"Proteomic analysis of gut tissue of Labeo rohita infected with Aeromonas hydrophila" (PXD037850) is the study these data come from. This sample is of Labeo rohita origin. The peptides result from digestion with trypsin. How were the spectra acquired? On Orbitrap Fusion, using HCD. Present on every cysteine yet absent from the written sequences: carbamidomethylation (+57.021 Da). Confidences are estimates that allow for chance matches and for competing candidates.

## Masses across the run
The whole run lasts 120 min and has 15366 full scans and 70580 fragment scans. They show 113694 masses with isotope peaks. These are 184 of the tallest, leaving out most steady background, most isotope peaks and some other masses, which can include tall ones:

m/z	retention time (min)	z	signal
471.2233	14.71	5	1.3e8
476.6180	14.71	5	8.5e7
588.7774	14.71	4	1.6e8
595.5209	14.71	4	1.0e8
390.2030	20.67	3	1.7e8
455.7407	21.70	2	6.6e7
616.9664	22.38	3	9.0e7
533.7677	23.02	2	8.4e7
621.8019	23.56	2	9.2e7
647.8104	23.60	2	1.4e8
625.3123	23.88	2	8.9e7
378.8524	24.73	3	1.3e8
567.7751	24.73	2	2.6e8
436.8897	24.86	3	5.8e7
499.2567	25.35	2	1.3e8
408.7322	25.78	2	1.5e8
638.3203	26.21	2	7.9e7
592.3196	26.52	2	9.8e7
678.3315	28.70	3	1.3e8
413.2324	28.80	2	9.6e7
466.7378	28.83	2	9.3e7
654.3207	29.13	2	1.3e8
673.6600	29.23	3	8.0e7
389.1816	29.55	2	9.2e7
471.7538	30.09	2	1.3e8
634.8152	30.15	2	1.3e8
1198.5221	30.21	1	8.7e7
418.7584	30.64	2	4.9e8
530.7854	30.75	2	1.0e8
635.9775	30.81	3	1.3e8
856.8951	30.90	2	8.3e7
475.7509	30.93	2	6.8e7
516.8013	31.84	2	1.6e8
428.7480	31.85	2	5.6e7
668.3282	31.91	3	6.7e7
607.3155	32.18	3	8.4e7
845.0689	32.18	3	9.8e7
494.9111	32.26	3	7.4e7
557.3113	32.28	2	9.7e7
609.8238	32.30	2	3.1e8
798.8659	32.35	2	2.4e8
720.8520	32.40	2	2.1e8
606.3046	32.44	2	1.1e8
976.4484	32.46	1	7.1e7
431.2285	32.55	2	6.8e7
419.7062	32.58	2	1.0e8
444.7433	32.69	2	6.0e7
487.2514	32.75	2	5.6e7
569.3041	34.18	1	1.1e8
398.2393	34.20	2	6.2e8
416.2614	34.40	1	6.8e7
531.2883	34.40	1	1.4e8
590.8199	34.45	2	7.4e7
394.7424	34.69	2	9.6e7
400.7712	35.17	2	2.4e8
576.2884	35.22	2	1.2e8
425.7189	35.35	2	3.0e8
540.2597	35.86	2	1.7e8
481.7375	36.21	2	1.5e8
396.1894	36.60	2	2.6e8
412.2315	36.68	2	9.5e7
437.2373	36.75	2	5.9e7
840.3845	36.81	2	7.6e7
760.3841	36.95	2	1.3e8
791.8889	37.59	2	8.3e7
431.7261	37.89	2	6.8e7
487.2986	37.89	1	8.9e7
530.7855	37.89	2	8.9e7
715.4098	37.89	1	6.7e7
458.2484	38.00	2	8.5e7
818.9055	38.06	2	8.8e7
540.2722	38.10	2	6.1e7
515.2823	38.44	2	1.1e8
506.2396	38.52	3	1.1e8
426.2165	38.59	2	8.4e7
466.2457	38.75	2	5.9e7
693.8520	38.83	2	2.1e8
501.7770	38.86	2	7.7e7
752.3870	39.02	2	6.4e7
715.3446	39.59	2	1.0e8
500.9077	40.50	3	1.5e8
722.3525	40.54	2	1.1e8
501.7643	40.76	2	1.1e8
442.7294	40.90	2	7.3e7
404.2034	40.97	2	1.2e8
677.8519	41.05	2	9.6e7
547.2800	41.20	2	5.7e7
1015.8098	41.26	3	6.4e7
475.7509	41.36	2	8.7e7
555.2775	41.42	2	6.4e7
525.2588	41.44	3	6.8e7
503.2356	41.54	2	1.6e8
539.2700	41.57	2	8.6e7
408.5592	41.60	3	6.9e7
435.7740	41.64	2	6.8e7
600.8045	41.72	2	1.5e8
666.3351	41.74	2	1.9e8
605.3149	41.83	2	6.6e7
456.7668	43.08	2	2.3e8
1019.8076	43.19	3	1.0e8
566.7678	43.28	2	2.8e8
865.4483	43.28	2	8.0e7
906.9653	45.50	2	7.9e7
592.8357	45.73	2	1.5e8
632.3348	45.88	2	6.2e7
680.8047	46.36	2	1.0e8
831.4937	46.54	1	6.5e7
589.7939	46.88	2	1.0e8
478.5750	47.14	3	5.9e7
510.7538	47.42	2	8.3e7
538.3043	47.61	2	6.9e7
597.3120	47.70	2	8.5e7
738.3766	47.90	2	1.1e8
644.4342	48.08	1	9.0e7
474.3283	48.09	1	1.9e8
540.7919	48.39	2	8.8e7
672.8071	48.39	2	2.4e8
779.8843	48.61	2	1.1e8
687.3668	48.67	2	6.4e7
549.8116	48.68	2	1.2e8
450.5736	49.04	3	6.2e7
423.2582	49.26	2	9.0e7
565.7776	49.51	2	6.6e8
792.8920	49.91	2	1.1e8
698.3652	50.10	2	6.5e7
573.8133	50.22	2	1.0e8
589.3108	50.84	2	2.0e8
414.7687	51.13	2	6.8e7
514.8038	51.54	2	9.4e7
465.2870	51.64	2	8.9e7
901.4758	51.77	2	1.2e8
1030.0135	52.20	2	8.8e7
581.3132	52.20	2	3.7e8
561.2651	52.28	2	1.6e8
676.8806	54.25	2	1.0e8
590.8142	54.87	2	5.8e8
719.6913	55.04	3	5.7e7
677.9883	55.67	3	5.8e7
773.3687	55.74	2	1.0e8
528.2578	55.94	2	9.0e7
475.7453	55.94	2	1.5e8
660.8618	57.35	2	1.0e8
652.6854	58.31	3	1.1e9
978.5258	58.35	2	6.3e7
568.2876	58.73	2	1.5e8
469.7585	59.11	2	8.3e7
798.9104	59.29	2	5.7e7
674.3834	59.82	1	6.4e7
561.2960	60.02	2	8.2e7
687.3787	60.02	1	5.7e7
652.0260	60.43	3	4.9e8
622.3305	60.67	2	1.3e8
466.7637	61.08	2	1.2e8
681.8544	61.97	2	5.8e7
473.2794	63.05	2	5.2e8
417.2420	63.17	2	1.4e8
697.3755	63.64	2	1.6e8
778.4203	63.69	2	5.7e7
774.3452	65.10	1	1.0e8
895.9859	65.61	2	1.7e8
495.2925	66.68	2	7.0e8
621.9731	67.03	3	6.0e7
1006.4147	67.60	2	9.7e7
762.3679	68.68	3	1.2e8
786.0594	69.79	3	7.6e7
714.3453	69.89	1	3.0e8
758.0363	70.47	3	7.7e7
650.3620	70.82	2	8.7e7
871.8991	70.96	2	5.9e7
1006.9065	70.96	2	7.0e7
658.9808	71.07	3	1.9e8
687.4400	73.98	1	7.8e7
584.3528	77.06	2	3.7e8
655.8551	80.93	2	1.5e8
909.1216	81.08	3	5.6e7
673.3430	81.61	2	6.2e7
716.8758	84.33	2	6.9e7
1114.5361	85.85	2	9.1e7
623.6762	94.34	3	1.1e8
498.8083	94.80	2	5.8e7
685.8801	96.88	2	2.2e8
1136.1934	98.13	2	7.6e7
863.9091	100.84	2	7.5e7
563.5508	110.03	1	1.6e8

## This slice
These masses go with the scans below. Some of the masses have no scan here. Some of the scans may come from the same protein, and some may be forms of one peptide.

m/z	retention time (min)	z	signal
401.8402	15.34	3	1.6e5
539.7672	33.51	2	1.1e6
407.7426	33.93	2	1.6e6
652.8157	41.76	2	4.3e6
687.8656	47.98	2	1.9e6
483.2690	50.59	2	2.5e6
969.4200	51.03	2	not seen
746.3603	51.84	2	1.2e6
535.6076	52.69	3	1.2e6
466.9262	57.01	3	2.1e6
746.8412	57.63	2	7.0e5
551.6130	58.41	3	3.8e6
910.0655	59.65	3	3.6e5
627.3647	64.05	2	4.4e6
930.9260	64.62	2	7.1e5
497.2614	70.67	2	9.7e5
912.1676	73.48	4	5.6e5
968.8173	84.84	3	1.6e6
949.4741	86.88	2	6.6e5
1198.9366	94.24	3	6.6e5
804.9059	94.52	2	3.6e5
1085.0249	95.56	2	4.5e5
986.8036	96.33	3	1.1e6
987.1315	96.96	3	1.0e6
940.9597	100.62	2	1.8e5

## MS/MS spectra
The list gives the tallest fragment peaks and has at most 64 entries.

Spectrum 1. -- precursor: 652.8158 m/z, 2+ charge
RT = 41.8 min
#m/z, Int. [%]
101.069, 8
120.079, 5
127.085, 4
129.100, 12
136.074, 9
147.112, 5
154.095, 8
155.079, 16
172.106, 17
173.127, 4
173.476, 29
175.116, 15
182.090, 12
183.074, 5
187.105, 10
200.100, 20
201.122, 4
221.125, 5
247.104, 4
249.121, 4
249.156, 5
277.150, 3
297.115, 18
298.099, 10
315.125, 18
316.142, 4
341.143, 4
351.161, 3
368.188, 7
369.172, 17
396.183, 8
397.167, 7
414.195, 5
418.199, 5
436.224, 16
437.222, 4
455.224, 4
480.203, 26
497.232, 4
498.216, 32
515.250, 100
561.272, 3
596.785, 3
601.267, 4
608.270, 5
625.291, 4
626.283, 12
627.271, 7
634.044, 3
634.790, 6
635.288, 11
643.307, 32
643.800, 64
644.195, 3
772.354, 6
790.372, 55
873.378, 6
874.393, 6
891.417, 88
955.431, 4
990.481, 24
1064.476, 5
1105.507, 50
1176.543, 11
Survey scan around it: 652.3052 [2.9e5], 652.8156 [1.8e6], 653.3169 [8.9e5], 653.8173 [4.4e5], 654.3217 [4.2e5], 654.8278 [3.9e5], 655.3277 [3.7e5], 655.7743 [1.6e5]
Likeliest peptide: QADVTFQPGGER, probability 99%
Source protein: Nidogen-1 (ROHU_031438, A0A498LVN4)
Annotated peaks:
a1	101.069
Imm-F	120.079
int. PG-CO	127.085
int. PG	155.079
a2	172.106
int. VT-CO	173.127
y1	175.116
b2-H2O	182.090
b2-NH3	183.074
b2	200.100
int. VT	201.122
int. TF-CO	221.125
int. TF	249.121
b3-H2O	297.115
b3-NH3	298.099
b3	315.125
int. PGGE	341.143
b4-H2O	396.183
b4-NH3	397.167
b4	414.195
y4	418.199
b5-H2O	497.232
b5-NH3	498.216
y5	515.250
y6-H2O	625.291
y6-NH3	626.283
y6	643.307
parent-H2O^2	643.800
b7-H2O	772.354
b7	790.372
y8-NH3	874.393
y8	891.417
y9	990.481
y10	1105.507
y11	1176.543

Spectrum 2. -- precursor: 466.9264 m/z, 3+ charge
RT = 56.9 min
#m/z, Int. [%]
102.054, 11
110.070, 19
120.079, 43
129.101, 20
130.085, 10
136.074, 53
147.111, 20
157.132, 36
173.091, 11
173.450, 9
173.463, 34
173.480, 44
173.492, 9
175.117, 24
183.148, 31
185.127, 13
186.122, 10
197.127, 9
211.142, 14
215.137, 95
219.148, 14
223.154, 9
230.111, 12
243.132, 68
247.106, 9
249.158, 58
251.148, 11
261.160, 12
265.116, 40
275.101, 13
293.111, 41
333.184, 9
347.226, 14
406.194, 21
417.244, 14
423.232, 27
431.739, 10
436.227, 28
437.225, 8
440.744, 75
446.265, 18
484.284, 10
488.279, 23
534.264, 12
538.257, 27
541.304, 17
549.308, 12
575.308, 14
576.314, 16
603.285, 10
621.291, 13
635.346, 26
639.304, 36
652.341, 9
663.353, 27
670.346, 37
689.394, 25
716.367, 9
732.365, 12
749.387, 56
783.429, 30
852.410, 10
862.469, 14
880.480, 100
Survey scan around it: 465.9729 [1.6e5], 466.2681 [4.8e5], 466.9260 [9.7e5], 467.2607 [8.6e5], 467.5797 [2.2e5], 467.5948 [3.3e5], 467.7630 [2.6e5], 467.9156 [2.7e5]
Likeliest peptide: IEYIPLEGHSLK, probability 99%
Source protein: Nidogen-1 (ROHU_031438, A0A498LVN4)
Annotated peaks:
Imm-E	102.054
Imm-H	110.070
y1-H2O	129.101
y1-NH3	130.085
Imm-Y	136.074
y1	147.111
a2	215.137
b2	243.132
y3	347.226
b3	406.194
y8-H2O^2	431.739
y8^2	440.744
y4	484.284
y9-H2O^2	488.279
int. PLEGH	534.264
y5	541.304
int. PLEGHS	621.291
y6-H2O	652.341
y6	670.346
y7	783.429
y8-H2O	862.469
y8	880.480

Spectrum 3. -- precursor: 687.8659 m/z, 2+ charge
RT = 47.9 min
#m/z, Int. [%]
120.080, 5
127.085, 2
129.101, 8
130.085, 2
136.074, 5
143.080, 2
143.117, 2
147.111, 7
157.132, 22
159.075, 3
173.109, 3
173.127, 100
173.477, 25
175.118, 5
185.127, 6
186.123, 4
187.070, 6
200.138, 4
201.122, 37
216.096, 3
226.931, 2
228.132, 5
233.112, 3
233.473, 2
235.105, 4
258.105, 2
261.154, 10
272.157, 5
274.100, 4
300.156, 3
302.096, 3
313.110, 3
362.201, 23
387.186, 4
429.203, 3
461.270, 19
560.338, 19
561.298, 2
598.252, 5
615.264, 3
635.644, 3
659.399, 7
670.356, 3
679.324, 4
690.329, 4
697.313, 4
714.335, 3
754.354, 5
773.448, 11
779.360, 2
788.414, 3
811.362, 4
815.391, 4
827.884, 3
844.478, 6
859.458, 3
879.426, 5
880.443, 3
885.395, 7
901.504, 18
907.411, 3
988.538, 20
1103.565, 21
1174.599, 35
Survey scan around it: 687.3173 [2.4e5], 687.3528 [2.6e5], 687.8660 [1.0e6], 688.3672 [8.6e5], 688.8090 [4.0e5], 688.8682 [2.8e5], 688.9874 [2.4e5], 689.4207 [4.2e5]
Likeliest peptide: SIADSGANVVVTGGK, probability 99%
Source protein: T-complex protein 1 subunit theta (H4Q32_022358, A0ABQ8MC01)
Annotated peaks:
y1-H2O	129.101
y1-NH3	130.085
y1	147.111
int. IA-CO	157.132
int. TG	159.075
a2	173.127
int. IA	185.127
y2-H2O	186.123
int. AD	187.070
b2	201.122
int. SGA	216.096
y3	261.154
b3	272.157
int. ADS	274.100
int. IAD	300.156
y4	362.201
b4	387.186
y5	461.270
y6	560.338
y7	659.399
y8	773.448
b9	815.391
y9	844.478
y10	901.504
y11	988.538
y12	1103.565
y13	1174.599

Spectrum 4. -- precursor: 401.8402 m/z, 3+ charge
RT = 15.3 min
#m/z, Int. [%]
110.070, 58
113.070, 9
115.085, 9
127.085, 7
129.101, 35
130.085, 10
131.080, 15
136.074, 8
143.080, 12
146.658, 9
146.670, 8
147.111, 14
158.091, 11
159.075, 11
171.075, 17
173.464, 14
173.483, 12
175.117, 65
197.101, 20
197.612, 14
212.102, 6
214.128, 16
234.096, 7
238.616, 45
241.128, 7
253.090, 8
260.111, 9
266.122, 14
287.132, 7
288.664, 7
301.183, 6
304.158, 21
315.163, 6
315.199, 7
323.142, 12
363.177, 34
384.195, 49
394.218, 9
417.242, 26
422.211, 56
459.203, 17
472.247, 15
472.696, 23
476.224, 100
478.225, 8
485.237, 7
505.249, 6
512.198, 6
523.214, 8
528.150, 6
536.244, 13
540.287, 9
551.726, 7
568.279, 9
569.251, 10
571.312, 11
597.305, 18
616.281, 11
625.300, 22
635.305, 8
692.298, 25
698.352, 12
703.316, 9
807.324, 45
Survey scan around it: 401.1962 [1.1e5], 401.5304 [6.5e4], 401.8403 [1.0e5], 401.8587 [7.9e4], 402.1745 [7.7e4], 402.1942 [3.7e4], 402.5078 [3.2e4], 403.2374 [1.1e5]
Likeliest peptide: TGTHDCDIER, probability 99%
Source protein: Nidogen-1 (ROHU_031438, A0A498LVN4)
Annotated peaks:
Imm-H	110.070
a2	131.080
y1-NH3	158.091
b2	159.075
y1	175.117
y2-NH3	287.132
y2	304.158
y3	417.242
y7^2	472.696
b5	512.198
y8^2	523.214
y9^2	551.726
y5	692.298
y6	807.324

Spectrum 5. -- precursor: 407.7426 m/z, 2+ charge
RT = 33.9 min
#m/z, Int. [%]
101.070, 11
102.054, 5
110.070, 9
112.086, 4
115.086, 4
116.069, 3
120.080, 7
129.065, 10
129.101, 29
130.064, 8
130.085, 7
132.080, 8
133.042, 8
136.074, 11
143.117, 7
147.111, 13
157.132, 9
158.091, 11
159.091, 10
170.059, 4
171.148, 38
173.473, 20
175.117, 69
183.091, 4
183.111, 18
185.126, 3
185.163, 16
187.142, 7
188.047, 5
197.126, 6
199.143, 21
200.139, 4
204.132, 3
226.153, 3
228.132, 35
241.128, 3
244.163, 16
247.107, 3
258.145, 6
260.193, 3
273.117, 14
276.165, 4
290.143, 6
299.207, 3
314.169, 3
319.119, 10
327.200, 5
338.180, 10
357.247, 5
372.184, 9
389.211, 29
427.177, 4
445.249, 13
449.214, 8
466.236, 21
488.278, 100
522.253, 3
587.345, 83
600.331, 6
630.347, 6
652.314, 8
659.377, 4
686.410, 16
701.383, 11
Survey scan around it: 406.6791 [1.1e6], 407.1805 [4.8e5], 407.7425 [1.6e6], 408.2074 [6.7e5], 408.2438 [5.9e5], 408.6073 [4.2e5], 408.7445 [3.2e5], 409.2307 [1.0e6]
Likeliest peptide: GAVVVVDR, probability 99%
Source protein: Nidogen-1 (ROHU_031438, A0A498LVN4)
Annotated peaks:
a2	101.070
Imm-R-NH3	112.086
b2	129.065
y1-NH3	158.091
int. VV-CO	171.148
y1	175.117
int. VV	199.143
a3	200.139
b3	228.132
y2-NH3	273.117
y2	290.143
a4	299.207
int. VVD	314.169
b4	327.200
y3-NH3	372.184
y3	389.211
y4	488.278
y5	587.345
y6	686.410

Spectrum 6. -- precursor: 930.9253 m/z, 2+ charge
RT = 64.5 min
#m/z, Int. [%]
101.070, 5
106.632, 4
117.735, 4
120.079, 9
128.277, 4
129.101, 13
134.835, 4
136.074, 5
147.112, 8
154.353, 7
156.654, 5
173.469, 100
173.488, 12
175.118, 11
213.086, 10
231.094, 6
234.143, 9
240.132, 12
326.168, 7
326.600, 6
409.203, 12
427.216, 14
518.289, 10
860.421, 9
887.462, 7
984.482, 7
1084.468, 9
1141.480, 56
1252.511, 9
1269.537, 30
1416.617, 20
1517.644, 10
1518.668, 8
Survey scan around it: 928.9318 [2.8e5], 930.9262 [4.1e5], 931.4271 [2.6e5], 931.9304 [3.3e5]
Likeliest peptide: ETITFQGCQYDETIR, probability 99%
Source protein: Nidogen-1 (ROHU_031438, A0A498LVN4)
Annotated peaks:
Imm-Q	101.070
Imm-F	120.079
Imm-Y	136.074
y1	175.118
b2-H2O	213.086
b2	231.094
b3-H2O	326.168
b4-H2O	427.216
y4	518.289
y8	1084.468
y9	1141.480
y10-NH3	1252.511
y10	1269.537
y11	1416.617
y12	1517.644

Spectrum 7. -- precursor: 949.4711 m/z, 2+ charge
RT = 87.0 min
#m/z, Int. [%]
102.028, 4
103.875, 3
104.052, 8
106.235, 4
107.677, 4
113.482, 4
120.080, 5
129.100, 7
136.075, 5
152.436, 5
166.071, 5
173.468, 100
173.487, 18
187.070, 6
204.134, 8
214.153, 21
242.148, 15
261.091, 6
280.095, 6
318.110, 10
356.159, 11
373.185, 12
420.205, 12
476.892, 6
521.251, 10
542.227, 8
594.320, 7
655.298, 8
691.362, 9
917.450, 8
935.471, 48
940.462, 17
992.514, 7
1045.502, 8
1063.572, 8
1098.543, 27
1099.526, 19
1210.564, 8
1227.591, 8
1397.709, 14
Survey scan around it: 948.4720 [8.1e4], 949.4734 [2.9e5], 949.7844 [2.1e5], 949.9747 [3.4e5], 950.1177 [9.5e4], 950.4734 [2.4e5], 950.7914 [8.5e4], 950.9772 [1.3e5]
Likeliest peptide: QLMEGIQYPFGLTTDGK, probability 99%
Source protein: Nidogen-1 (ROHU_031438, A0A498LVN4)
Annotated peaks:
Imm-M	104.052
Imm-F	120.080
y1-H2O	129.100
Imm-Y	136.075
int. EG	187.070
y2	204.134
a2	214.153
b2	242.148
int. ME	261.091
int. MEG	318.110
b3-NH3	356.159
b3	373.185
y4	420.205
y5	521.251
b5-NH3	542.227
b6-NH3	655.298
y7	691.362
y9-H2O	917.450
y9	935.471
parent-H2O^2	940.462
y10	1098.543

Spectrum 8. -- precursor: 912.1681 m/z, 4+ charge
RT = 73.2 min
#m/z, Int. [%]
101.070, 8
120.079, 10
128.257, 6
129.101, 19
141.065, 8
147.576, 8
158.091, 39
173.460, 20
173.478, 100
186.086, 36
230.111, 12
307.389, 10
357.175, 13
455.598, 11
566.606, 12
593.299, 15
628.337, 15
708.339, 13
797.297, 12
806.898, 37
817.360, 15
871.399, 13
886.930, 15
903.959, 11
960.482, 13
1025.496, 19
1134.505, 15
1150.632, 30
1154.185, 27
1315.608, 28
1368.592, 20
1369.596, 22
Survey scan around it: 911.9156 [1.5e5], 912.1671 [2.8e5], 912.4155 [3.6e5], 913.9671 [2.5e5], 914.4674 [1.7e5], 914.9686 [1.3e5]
Likeliest peptide: NAGDQSLHEGNDETQEFTLDKPVTFYDGQFNK picked at isotope +1, probability 60%
Source protein: Nidogen-1 (ROHU_031438, A0A498LVN4), if the peptide is right
Annotated peaks:
Imm-Q	101.070
Imm-F	120.079
y1-H2O	129.101
a2	158.091
b2	186.086
y5	593.299
y6	708.339
y7	871.399
y15^2	886.930
y16^2	960.482
y11	1315.608

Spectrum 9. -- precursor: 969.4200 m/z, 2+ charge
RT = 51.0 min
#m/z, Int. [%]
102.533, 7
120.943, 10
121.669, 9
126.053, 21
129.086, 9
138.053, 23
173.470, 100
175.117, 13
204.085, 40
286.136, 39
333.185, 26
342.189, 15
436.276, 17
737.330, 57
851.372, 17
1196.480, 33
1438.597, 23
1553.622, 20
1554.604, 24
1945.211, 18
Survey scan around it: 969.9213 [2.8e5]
Likeliest peptide: IGDVN[Deamidated]GGQSEENPCFTGR, probability 90%
Source protein: Nidogen-1 (ROHU_031438, A0A498LVN4)
Annotated peaks:
y1	175.117
b3	286.136
y3	333.185
y6	737.330
y7	851.372
y10	1196.480
y13	1438.597
y14	1553.622

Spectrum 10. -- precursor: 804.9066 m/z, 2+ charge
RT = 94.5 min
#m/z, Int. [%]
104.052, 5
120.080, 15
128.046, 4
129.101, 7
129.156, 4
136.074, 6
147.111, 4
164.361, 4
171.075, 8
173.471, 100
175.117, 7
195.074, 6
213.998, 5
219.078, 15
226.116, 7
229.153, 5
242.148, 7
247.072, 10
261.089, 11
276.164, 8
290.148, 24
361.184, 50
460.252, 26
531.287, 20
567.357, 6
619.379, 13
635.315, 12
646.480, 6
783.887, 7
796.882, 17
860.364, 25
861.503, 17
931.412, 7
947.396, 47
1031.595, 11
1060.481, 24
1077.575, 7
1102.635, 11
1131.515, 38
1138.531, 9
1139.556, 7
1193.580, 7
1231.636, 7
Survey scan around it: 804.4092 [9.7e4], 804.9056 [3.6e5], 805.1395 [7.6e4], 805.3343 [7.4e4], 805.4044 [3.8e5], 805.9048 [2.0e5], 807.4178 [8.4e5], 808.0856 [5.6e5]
Likeliest peptide: DMMEAGILEPYLVK, probability 85%
Source protein: T-complex protein 1 subunit theta (H4Q32_022358, A0ABQ8MC01)
Annotated peaks:
Imm-M	104.052
y1-H2O	129.101
Imm-Y	136.074
y1	147.111
a2	219.078
y2-NH3	229.153
b2	247.072
y5	619.379
y7	861.503
y9	1031.595
y10	1102.635

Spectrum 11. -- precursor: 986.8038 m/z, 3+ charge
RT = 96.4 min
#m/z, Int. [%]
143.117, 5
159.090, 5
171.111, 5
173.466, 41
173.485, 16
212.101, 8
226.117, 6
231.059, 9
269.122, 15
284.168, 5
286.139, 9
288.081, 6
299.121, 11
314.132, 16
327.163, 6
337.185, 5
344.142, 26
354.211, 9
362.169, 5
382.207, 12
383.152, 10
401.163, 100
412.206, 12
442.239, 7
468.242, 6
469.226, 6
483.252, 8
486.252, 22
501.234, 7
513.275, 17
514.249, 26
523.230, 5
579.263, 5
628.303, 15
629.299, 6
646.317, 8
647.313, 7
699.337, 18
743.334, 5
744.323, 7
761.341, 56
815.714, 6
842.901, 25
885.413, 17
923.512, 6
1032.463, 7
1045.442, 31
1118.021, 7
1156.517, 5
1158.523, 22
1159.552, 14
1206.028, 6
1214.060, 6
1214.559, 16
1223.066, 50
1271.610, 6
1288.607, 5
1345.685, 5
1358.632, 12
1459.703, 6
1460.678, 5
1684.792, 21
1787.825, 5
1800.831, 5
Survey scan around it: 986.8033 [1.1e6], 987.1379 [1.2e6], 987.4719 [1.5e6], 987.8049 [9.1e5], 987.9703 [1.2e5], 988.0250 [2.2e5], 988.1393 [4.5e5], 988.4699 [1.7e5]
Likeliest peptide: DDLGLPNGLTYDPQTSLLCWADAGTHK, probability 99%
Source protein: Nidogen-1 (ROHU_031438, A0A498LVN4)
Annotated peaks:
int. LG-CO	143.117
Imm-W	159.090
int. LG	171.111
int. PN	212.101
int. PQ	226.117
b2	231.059
int. PNG	269.122
y2	284.168
int. DLG	286.139
int. PQT	327.163
b3	344.142
int. GLPN	382.207
b4-H2O	383.152
b4	401.163
y4	442.239
int. PNGLT	483.252
a5	486.252
y5	513.275
b5	514.249
y9^2	523.230
y6	628.303
int. PNGLTY	646.317
y7	699.337
y15^2	842.901
y8	885.413
y18^2	1032.463
y9	1045.442
y10	1158.523
b11	1159.552
y22-H2O^2	1214.060
y22-NH3^2	1214.559
y22^2	1223.066
y11	1271.610
y12	1358.632
y13	1459.703
y15	1684.792
b17	1800.831

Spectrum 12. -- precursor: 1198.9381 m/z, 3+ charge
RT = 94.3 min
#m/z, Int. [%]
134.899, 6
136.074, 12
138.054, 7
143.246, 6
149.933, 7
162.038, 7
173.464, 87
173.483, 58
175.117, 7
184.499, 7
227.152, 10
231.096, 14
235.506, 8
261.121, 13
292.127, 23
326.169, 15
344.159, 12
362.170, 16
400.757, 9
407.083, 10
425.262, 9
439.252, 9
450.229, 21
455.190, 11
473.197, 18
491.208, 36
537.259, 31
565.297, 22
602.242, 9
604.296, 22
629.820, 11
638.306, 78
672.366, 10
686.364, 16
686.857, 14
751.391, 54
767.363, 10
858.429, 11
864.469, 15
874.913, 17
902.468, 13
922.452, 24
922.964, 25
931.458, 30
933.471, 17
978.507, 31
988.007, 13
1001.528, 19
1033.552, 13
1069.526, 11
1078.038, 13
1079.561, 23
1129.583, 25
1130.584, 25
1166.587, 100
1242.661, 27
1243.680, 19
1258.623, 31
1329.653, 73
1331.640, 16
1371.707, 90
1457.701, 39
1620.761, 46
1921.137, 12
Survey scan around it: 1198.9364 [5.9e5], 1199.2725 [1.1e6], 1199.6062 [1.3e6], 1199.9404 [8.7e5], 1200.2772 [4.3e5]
Likeliest peptide: IPEVPHGATVQIEPYTEIYQYSTNLITSSSTR, probability 99%
Source protein: Nidogen-1 (ROHU_031438, A0A498LVN4)
Annotated peaks:
Imm-Y	136.074
y1	175.117
int. TE	231.096
int. PY	261.121
int. YQ	292.127
int. PEV	326.169
int. PYT-H2O	344.159
int. PYT	362.170
b4	439.252
y4	450.229
int. YQY	455.190
int. EPYT	491.208
y5	537.259
b11^2	565.297
y6	638.306
b13^2	686.364
y7	751.391
b16-NH3^2	858.429
y8	864.469
b9	902.468
b17-H2O^2	922.452
b17-NH3^2	922.964
b17^2	931.458
y9	978.507
b18^2	988.007
b10	1001.528
b19^2	1069.526
y10	1079.561
b11	1129.583
b11 M+1	1130.584
y11	1166.587
b12	1242.661
b22^2	1258.623
y12	1329.653
b13	1371.707
y13	1457.701
y14	1620.761

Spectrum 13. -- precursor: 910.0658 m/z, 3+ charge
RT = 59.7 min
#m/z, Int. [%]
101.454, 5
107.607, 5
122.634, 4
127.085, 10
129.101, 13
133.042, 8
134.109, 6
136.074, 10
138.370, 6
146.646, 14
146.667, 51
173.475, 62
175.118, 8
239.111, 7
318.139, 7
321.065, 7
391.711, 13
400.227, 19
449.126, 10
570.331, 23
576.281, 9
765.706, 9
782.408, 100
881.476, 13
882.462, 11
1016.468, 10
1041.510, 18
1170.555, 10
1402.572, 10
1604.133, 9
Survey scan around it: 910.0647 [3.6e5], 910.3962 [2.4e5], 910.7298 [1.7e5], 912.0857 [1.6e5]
Likeliest peptide: CCQCKPGYYGN[Deamidated]GIQCVPDGIPQR, probability 65%; CCQCKPGYYGNGIQ[Deamidated]CVPDGIPQR, probability 20%; CCQCKPGYYGNGIQCVPDGIPQR picked at isotope +1, probability 5%
Deamidation and a 13C precursor both add about 1 Da.
Source protein: Nidogen-1 (ROHU_031438, A0A498LVN4)
Annotated peaks (first sequence):
a1	133.042
Imm-Y	136.074
y1	175.118
b2	321.065
y7^2	391.711
y3	400.227
b3	449.126
y5	570.331
y10-H2O^2	576.281
y7	782.408
y8	881.476
y9	1041.510

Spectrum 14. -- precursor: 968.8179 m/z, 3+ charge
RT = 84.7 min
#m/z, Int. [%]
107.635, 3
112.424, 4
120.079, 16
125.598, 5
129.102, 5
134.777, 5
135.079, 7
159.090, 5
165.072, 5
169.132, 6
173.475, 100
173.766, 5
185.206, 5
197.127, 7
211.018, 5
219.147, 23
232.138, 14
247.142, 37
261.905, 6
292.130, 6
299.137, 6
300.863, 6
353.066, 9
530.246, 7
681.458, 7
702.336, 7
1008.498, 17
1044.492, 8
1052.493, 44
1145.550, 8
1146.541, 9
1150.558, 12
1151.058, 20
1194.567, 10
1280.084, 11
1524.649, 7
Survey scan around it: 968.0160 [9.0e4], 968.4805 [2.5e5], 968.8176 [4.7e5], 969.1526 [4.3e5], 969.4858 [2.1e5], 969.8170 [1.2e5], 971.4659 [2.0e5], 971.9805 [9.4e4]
Likeliest peptide: VFVGNSPVPVDFASNDLHSYVVVNDGR picked at isotope +1, probability 60%
Source protein: Nidogen-1 (ROHU_031438, A0A498LVN4), if the peptide is right
Annotated peaks:
Imm-F	120.079
a2	219.147
y2	232.138
b2	247.142
y9	1008.498
y19^2	1052.493
y10	1145.550
y21^2	1150.558
y21^2 M+1	1151.058

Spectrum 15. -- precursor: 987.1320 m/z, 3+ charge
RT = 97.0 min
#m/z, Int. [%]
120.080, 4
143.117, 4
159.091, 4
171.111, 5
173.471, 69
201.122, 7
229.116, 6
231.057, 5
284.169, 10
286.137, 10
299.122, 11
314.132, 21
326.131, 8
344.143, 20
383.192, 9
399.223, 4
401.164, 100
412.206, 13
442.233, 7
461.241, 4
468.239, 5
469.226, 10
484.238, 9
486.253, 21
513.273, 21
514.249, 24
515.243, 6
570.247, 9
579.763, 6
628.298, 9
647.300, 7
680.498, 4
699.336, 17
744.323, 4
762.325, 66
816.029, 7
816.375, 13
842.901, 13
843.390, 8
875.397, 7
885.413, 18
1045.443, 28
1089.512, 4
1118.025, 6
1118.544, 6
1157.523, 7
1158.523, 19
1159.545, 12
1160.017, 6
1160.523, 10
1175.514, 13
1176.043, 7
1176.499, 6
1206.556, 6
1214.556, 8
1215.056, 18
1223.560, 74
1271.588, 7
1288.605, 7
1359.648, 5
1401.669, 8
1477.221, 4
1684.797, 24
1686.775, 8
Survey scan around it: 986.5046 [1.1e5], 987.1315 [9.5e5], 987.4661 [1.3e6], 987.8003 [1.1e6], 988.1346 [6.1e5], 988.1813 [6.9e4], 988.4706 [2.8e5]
Compared with scan 11, this peptide measures about 0.98 Da heavier. Shared peaks include that scan's y5, y6, y7, y8, y9, y10, y15 and y15^2. Shifted by that mass, divided by the ion's charge: scan 11's b11 to 1160.523, y22^2 to 1223.560.
Likeliest peptide: DDLGLPN[Deamidated]GLTYDPQTSLLCWADAGTHK, probability 95%
Source protein: Nidogen-1 (ROHU_031438, A0A498LVN4)
Annotated peaks:
int. LG-CO	143.117
Imm-W	159.091
int. LG	171.111
int. SL	201.122
int. DL	229.116
b2	231.057
y2	284.169
int. DLG	286.137
b3-H2O	326.131
b3	344.143
int. GLPN[Deamidated]	383.192
int. DLGL	399.223
b4	401.164
y4	442.233
int. PN[Deamidated]GLT	484.238
a5	486.253
y5	513.273
b5	514.249
y10^2	579.763
y6	628.298
int. PN[Deamidated]GLTY	647.300
y7	699.336
y15^2	842.901
y8	885.413
y9	1045.443
y10	1158.523
b11	1160.523
y22-H2O^2	1214.556
y22-NH3^2	1215.056
y22^2	1223.560
y23-NH3^2	1271.588
y15	1684.797

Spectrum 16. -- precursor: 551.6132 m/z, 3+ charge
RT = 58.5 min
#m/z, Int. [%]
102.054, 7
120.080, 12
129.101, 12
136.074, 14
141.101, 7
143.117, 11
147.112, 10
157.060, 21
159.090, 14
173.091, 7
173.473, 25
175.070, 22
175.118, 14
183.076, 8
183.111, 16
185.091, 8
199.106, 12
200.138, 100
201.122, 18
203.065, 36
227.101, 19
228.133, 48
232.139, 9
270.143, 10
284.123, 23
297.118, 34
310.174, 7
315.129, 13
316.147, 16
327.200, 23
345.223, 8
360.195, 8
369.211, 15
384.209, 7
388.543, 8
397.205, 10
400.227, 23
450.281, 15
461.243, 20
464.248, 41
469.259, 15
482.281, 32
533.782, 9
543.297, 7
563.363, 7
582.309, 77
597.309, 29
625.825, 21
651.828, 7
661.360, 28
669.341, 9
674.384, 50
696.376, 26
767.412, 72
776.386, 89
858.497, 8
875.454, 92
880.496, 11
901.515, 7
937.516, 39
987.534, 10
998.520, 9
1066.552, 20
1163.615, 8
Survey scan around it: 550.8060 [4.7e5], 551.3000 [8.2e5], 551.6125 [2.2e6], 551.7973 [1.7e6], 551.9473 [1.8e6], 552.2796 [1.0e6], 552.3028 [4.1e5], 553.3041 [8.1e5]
Likeliest peptide: SDLSSPEGIAVDHLGR, probability 99%
Source protein: a variant or close relative of Nidogen-1 (ROHU_031438, A0A498LVN4)
Annotated peaks:
Imm-E	102.054
a2	175.070
y1	175.118
b2	203.065
y2	232.139
int. PEG	284.123
b3	316.147
y3	345.223
y7^2	384.209
int. PEGI	397.205
y9^2	469.259
y4	482.281
y10^2	533.782
y11^2	582.309
y5	597.309
y12^2	625.825
y13^2	669.341
y6	696.376
y7	767.412
y8	880.496
y9	937.516
y10	1066.552
y11	1163.615
Likely co-fragmented peptide: EANLPLPGYK, charge 2, m/z 551.30; its peaks: y1 147.112, y2 310.174, b3 315.129, y4 464.248, y6 674.384, y8 901.515

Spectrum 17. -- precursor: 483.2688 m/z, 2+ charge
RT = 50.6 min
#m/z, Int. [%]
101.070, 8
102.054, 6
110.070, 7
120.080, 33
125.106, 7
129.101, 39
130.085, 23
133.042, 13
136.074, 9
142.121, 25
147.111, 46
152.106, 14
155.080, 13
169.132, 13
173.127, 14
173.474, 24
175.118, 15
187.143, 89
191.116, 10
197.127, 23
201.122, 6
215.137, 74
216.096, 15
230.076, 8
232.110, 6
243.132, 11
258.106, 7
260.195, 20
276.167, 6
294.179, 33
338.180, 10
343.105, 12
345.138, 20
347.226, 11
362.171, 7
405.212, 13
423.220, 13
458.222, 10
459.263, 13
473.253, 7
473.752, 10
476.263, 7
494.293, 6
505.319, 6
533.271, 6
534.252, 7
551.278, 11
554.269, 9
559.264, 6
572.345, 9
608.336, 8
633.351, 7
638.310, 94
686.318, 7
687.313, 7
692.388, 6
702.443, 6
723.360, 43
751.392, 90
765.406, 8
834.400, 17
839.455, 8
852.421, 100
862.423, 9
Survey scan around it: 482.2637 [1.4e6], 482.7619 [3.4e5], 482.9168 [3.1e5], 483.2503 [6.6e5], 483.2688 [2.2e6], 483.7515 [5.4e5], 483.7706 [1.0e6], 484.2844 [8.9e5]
Likeliest peptide: LTISQEFK, probability 99%
Source protein: Nidogen-1 (ROHU_031438, A0A498LVN4)
Annotated peaks:
Imm-Q	101.070
Imm-E	102.054
Imm-F	120.080
y1-H2O	129.101
y1-NH3	130.085
y1	147.111
int. IS-CO	173.127
a2	187.143
b2-H2O	197.127
int. IS	201.122
b2	215.137
int. SQ	216.096
int. QE	258.106
y2-H2O	276.167
y2	294.179
int. SQE	345.138
y3-H2O	405.212
y3	423.220
int. ISQE	458.222
y4-H2O	533.271
y4-NH3	534.252
y4	551.278
y5	638.310
y6	751.392

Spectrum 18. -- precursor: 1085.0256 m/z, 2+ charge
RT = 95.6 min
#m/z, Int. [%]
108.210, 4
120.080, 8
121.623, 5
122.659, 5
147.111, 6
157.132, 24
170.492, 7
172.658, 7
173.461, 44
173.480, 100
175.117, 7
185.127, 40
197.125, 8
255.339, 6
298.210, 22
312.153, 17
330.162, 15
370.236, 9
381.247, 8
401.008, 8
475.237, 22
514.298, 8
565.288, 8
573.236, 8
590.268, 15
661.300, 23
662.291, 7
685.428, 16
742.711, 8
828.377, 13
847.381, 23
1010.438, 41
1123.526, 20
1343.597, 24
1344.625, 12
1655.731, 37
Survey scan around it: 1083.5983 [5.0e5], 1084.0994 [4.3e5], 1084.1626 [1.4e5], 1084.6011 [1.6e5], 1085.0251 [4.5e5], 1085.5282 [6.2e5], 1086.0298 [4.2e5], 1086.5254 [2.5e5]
Likeliest peptide: AILTDPTNGYIYWADWNR, probability 99%
Source protein: Nidogen-1 (ROHU_031438, A0A498LVN4)
Annotated peaks:
a2	157.132
y1	175.117
b2	185.127
b3	298.210
int. LTD-H2O	312.153
int. LTD	330.162
b4-H2O	381.247
y3	475.237
y4-NH3	573.236
y4	590.268
y5	661.300
y13^2	828.377
y6	847.381
y7	1010.438
y8	1123.526
y10	1343.597
y13	1655.731

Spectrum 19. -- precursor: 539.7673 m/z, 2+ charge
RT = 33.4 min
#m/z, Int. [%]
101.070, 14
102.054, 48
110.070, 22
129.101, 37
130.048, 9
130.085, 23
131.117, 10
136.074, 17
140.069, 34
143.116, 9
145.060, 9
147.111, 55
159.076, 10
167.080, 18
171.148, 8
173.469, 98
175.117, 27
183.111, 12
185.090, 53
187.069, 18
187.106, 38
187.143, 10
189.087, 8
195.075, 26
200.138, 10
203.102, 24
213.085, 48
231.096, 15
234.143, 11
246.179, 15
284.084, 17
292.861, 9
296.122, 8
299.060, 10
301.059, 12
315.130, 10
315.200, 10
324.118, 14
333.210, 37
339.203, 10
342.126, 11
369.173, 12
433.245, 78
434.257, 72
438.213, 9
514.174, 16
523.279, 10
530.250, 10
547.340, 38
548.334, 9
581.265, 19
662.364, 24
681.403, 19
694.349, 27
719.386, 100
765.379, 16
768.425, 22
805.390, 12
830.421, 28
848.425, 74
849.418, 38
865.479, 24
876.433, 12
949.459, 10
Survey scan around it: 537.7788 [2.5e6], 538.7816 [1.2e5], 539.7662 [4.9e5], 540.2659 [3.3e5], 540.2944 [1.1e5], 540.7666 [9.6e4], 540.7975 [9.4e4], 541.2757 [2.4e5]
Likeliest peptide: ETEGDITSVK, probability 99%
Source protein: T-complex protein 1 subunit theta (H4Q32_022358, A0ABQ8MC01)
Annotated peaks:
a1	102.054
y1-H2O	129.101
y1-NH3	130.085
y1	147.111
int. EG-CO	159.076
int. EG	187.069
int. SV	187.106
int. TS	189.087
a2	203.102
b2-H2O	213.085
b2	231.096
y2	246.179
y3-H2O	315.200
y3	333.210
b3-H2O	342.126
y4	434.257
b5-H2O	514.174
y5	547.340
y6	662.364
y7	719.386
y8-H2O	830.421
y8	848.425

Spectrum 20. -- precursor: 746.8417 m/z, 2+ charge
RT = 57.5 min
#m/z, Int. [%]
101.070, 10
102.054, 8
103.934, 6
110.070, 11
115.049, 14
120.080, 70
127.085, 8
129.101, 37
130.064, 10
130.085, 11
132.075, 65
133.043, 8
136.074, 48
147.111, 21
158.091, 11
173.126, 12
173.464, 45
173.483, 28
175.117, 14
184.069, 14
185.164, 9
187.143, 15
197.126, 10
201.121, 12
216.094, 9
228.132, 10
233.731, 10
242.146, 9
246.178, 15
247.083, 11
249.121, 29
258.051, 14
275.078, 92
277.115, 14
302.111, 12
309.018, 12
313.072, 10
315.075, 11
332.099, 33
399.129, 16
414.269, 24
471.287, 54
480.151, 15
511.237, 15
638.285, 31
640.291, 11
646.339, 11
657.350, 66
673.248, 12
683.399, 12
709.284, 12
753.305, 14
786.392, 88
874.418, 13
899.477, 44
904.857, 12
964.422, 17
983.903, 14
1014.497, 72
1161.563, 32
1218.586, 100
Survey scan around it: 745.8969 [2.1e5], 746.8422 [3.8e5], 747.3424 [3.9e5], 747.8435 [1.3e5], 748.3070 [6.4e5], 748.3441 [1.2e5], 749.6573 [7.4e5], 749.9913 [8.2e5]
Likeliest peptide: NCGFDIEGEGPAVK, probability 99%
Source protein: T-complex protein 1 subunit theta (H4Q32_022358, A0ABQ8MC01)
Annotated peaks:
Imm-E	102.054
Imm-F	120.080
y1-H2O	129.101
y1-NH3	130.085
Imm-C(cam)	133.043
y1	147.111
y2	246.178
a2	247.083
b2-NH3	258.051
b2	275.078
b3-NH3	315.075
b3	332.099
y4	414.269
y5	471.287
int. CGFD	480.151
y7	657.350
y8	786.392
y9	899.477
y10	1014.497
y11	1161.563
y12	1218.586

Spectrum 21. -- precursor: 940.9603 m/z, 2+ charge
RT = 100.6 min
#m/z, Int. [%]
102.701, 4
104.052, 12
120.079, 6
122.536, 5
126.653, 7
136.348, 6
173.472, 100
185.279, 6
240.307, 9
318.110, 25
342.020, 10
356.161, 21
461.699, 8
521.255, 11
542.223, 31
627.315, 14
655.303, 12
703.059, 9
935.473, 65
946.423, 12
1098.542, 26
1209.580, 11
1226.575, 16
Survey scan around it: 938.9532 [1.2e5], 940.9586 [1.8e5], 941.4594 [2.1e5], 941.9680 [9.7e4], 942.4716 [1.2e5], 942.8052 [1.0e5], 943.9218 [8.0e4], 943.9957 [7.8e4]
Compared with scan 7, the neutral mass is about 17.02 Da lighter. Recurring here: scan 7's y5, y9 and y10. Shifted by that mass: scan 7's b3 to 356.161.
Likeliest peptide: [Gln->pyro-Glu]-QLMEGIQYPFGLTTDGK, probability 90%
Source protein: Nidogen-1 (ROHU_031438, A0A498LVN4)
Annotated peaks:
Imm-M	104.052
Imm-F	120.079
int. MEG	318.110
b3	356.161
y5	521.255
b5	542.223
a6	627.315
b6	655.303
y9	935.473
b8	946.423
y10	1098.542
y11-NH3	1209.580

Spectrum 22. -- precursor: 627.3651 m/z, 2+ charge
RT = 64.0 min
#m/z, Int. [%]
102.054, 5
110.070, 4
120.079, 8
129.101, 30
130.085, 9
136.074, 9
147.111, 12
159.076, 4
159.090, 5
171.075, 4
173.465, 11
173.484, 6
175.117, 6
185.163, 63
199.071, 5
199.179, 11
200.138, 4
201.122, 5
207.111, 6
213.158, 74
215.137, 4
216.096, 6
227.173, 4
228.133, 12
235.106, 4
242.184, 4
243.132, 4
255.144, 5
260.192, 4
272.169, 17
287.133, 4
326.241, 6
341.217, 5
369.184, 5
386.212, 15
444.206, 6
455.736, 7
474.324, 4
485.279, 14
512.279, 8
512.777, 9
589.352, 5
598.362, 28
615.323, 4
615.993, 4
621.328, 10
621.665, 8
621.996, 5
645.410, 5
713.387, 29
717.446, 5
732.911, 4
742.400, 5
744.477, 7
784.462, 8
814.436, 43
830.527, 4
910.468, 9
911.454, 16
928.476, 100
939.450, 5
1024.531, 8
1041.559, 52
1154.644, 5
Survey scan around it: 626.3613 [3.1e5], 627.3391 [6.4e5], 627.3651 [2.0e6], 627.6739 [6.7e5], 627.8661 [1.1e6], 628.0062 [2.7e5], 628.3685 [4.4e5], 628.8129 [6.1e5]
Likeliest peptide: VLINTDLVNPR, probability 99%
Source protein: Nidogen-1 (ROHU_031438, A0A498LVN4)
Annotated peaks:
y1	175.117
a2	185.163
int. LI-CO	199.179
int. IN-CO	200.138
b2	213.158
int. NT	216.096
int. LI	227.173
int. IN	228.133
y2-NH3	255.144
y2	272.169
b3	326.241
int. LIN	341.217
y3-NH3	369.184
y3	386.212
int. INTD	444.206
y8-H2O^2	455.736
y4	485.279
y9-H2O^2	512.279
y9-H2O^2 M+1	512.777
y5	598.362
y6	713.387
y7	814.436
y8-H2O	910.468
y8-NH3	911.454
y8	928.476
y9-NH3	1024.531
y9	1041.559
y10	1154.644
Likely co-fragmented peptide: ESAQKFETELKDITLK, charge 3, m/z 627.34; its peaks: y1 147.111, y2 260.192, y4 474.324, y5 589.352, y6 717.446, y7 830.527

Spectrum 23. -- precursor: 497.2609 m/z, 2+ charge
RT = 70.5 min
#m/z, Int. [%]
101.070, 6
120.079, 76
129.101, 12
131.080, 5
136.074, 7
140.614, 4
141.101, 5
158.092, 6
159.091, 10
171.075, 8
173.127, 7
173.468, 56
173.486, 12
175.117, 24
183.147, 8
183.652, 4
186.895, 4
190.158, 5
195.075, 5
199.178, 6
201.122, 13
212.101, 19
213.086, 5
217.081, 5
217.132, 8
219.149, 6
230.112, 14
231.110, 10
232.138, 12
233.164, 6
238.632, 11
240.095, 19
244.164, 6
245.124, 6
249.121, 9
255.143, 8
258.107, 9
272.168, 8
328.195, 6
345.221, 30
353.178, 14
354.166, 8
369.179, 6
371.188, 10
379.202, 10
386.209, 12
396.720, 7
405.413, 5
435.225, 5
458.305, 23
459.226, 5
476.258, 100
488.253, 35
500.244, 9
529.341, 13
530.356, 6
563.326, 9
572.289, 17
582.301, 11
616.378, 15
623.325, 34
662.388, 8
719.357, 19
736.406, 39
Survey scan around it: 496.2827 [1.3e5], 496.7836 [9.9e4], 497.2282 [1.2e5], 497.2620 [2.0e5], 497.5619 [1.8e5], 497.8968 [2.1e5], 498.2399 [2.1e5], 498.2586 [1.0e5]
Likeliest peptide: QELFPFGR, probability 99%
Source protein: Nidogen-1 (ROHU_031438, A0A498LVN4)
Annotated peaks:
a1	101.070
Imm-F	120.079
y1-NH3	158.092
y1	175.117
int. FP-CO	217.132
a2	230.112
y2	232.138
y4^2	238.632
b2-H2O	240.095
int. FP	245.124
b2	258.107
b3-H2O	353.178
b3-NH3	354.166
b3	371.188
y3	379.202
y4-NH3	459.226
y4	476.258
parent-H2O^2	488.253
b4-H2O	500.244
y5	623.325
y6	736.406

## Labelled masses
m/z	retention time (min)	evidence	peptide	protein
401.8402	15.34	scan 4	TGTHDCDIER	Nidogen-1 (A0A498LVN4)
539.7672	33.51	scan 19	ETEGDITSVK	T-complex protein 1 subunit theta (A0ABQ8MC01)
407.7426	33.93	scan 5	GAVVVVDR	Nidogen-1 (A0A498LVN4)
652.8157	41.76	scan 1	QADVTFQPGGER	Nidogen-1 (A0A498LVN4)
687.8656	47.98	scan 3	SIADSGANVVVTGGK	T-complex protein 1 subunit theta (A0ABQ8MC01)
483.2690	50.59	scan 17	LTISQEFK	Nidogen-1 (A0A498LVN4)
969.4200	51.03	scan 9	IGDVN[Deamidated]GGQSEENPCFTGR	Nidogen-1 (A0A498LVN4)
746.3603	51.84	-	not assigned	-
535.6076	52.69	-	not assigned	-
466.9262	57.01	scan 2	IEYIPLEGHSLK	Nidogen-1 (A0A498LVN4)
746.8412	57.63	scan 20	NCGFDIEGEGPAVK	T-complex protein 1 subunit theta (A0ABQ8MC01)
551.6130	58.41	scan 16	SDLSSPEGIAVDHLGR	a variant or close relative of Nidogen-1 (A0A498LVN4)
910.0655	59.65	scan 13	CCQCKPGYYGN[Deamidated]GIQCVPDGIPQR (uncertain)	Nidogen-1 (A0A498LVN4)
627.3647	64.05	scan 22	VLINTDLVNPR	Nidogen-1 (A0A498LVN4)
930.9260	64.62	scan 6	ETITFQGCQYDETIR	Nidogen-1 (A0A498LVN4)
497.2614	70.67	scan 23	QELFPFGR	Nidogen-1 (A0A498LVN4)
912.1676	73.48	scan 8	NAGDQSLHEGNDETQEFTLDKPVTFYDGQFNK picked at isotope +1 (uncertain)	Nidogen-1 (A0A498LVN4), if the peptide is right
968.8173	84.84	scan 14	VFVGNSPVPVDFASNDLHSYVVVNDGR picked at isotope +1 (uncertain)	Nidogen-1 (A0A498LVN4), if the peptide is right
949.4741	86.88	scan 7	QLMEGIQYPFGLTTDGK	Nidogen-1 (A0A498LVN4)
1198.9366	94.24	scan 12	IPEVPHGATVQIEPYTEIYQYSTNLITSSSTR	Nidogen-1 (A0A498LVN4)
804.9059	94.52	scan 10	DMMEAGILEPYLVK	T-complex protein 1 subunit theta (A0ABQ8MC01)
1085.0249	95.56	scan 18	AILTDPTNGYIYWADWNR	Nidogen-1 (A0A498LVN4)
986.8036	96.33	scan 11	DDLGLPNGLTYDPQTSLLCWADAGTHK	Nidogen-1 (A0A498LVN4)
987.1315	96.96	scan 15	DDLGLPN[Deamidated]GLTYDPQTSLLCWADAGTHK	Nidogen-1 (A0A498LVN4)
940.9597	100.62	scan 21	[Gln->pyro-Glu]-QLMEGIQYPFGLTTDGK	Nidogen-1 (A0A498LVN4)

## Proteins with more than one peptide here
- Scans 1, 2, 4, 5, 6, 7, 9, 11, 12, 13, 15, 16, 17, 18, 21, 22 and 23: 15 peptides of Nidogen-1 (ROHU_031438, A0A498LVN4) or of its close relatives. Scans 8 and 14 may belong here too.
- Scans 3, 10, 19 and 20: 4 peptides of T-complex protein 1 subunit theta (H4Q32_022358, A0ABQ8MC01). These scans cover residues 226-235, 282-296 and 477-504 of its 558 residues.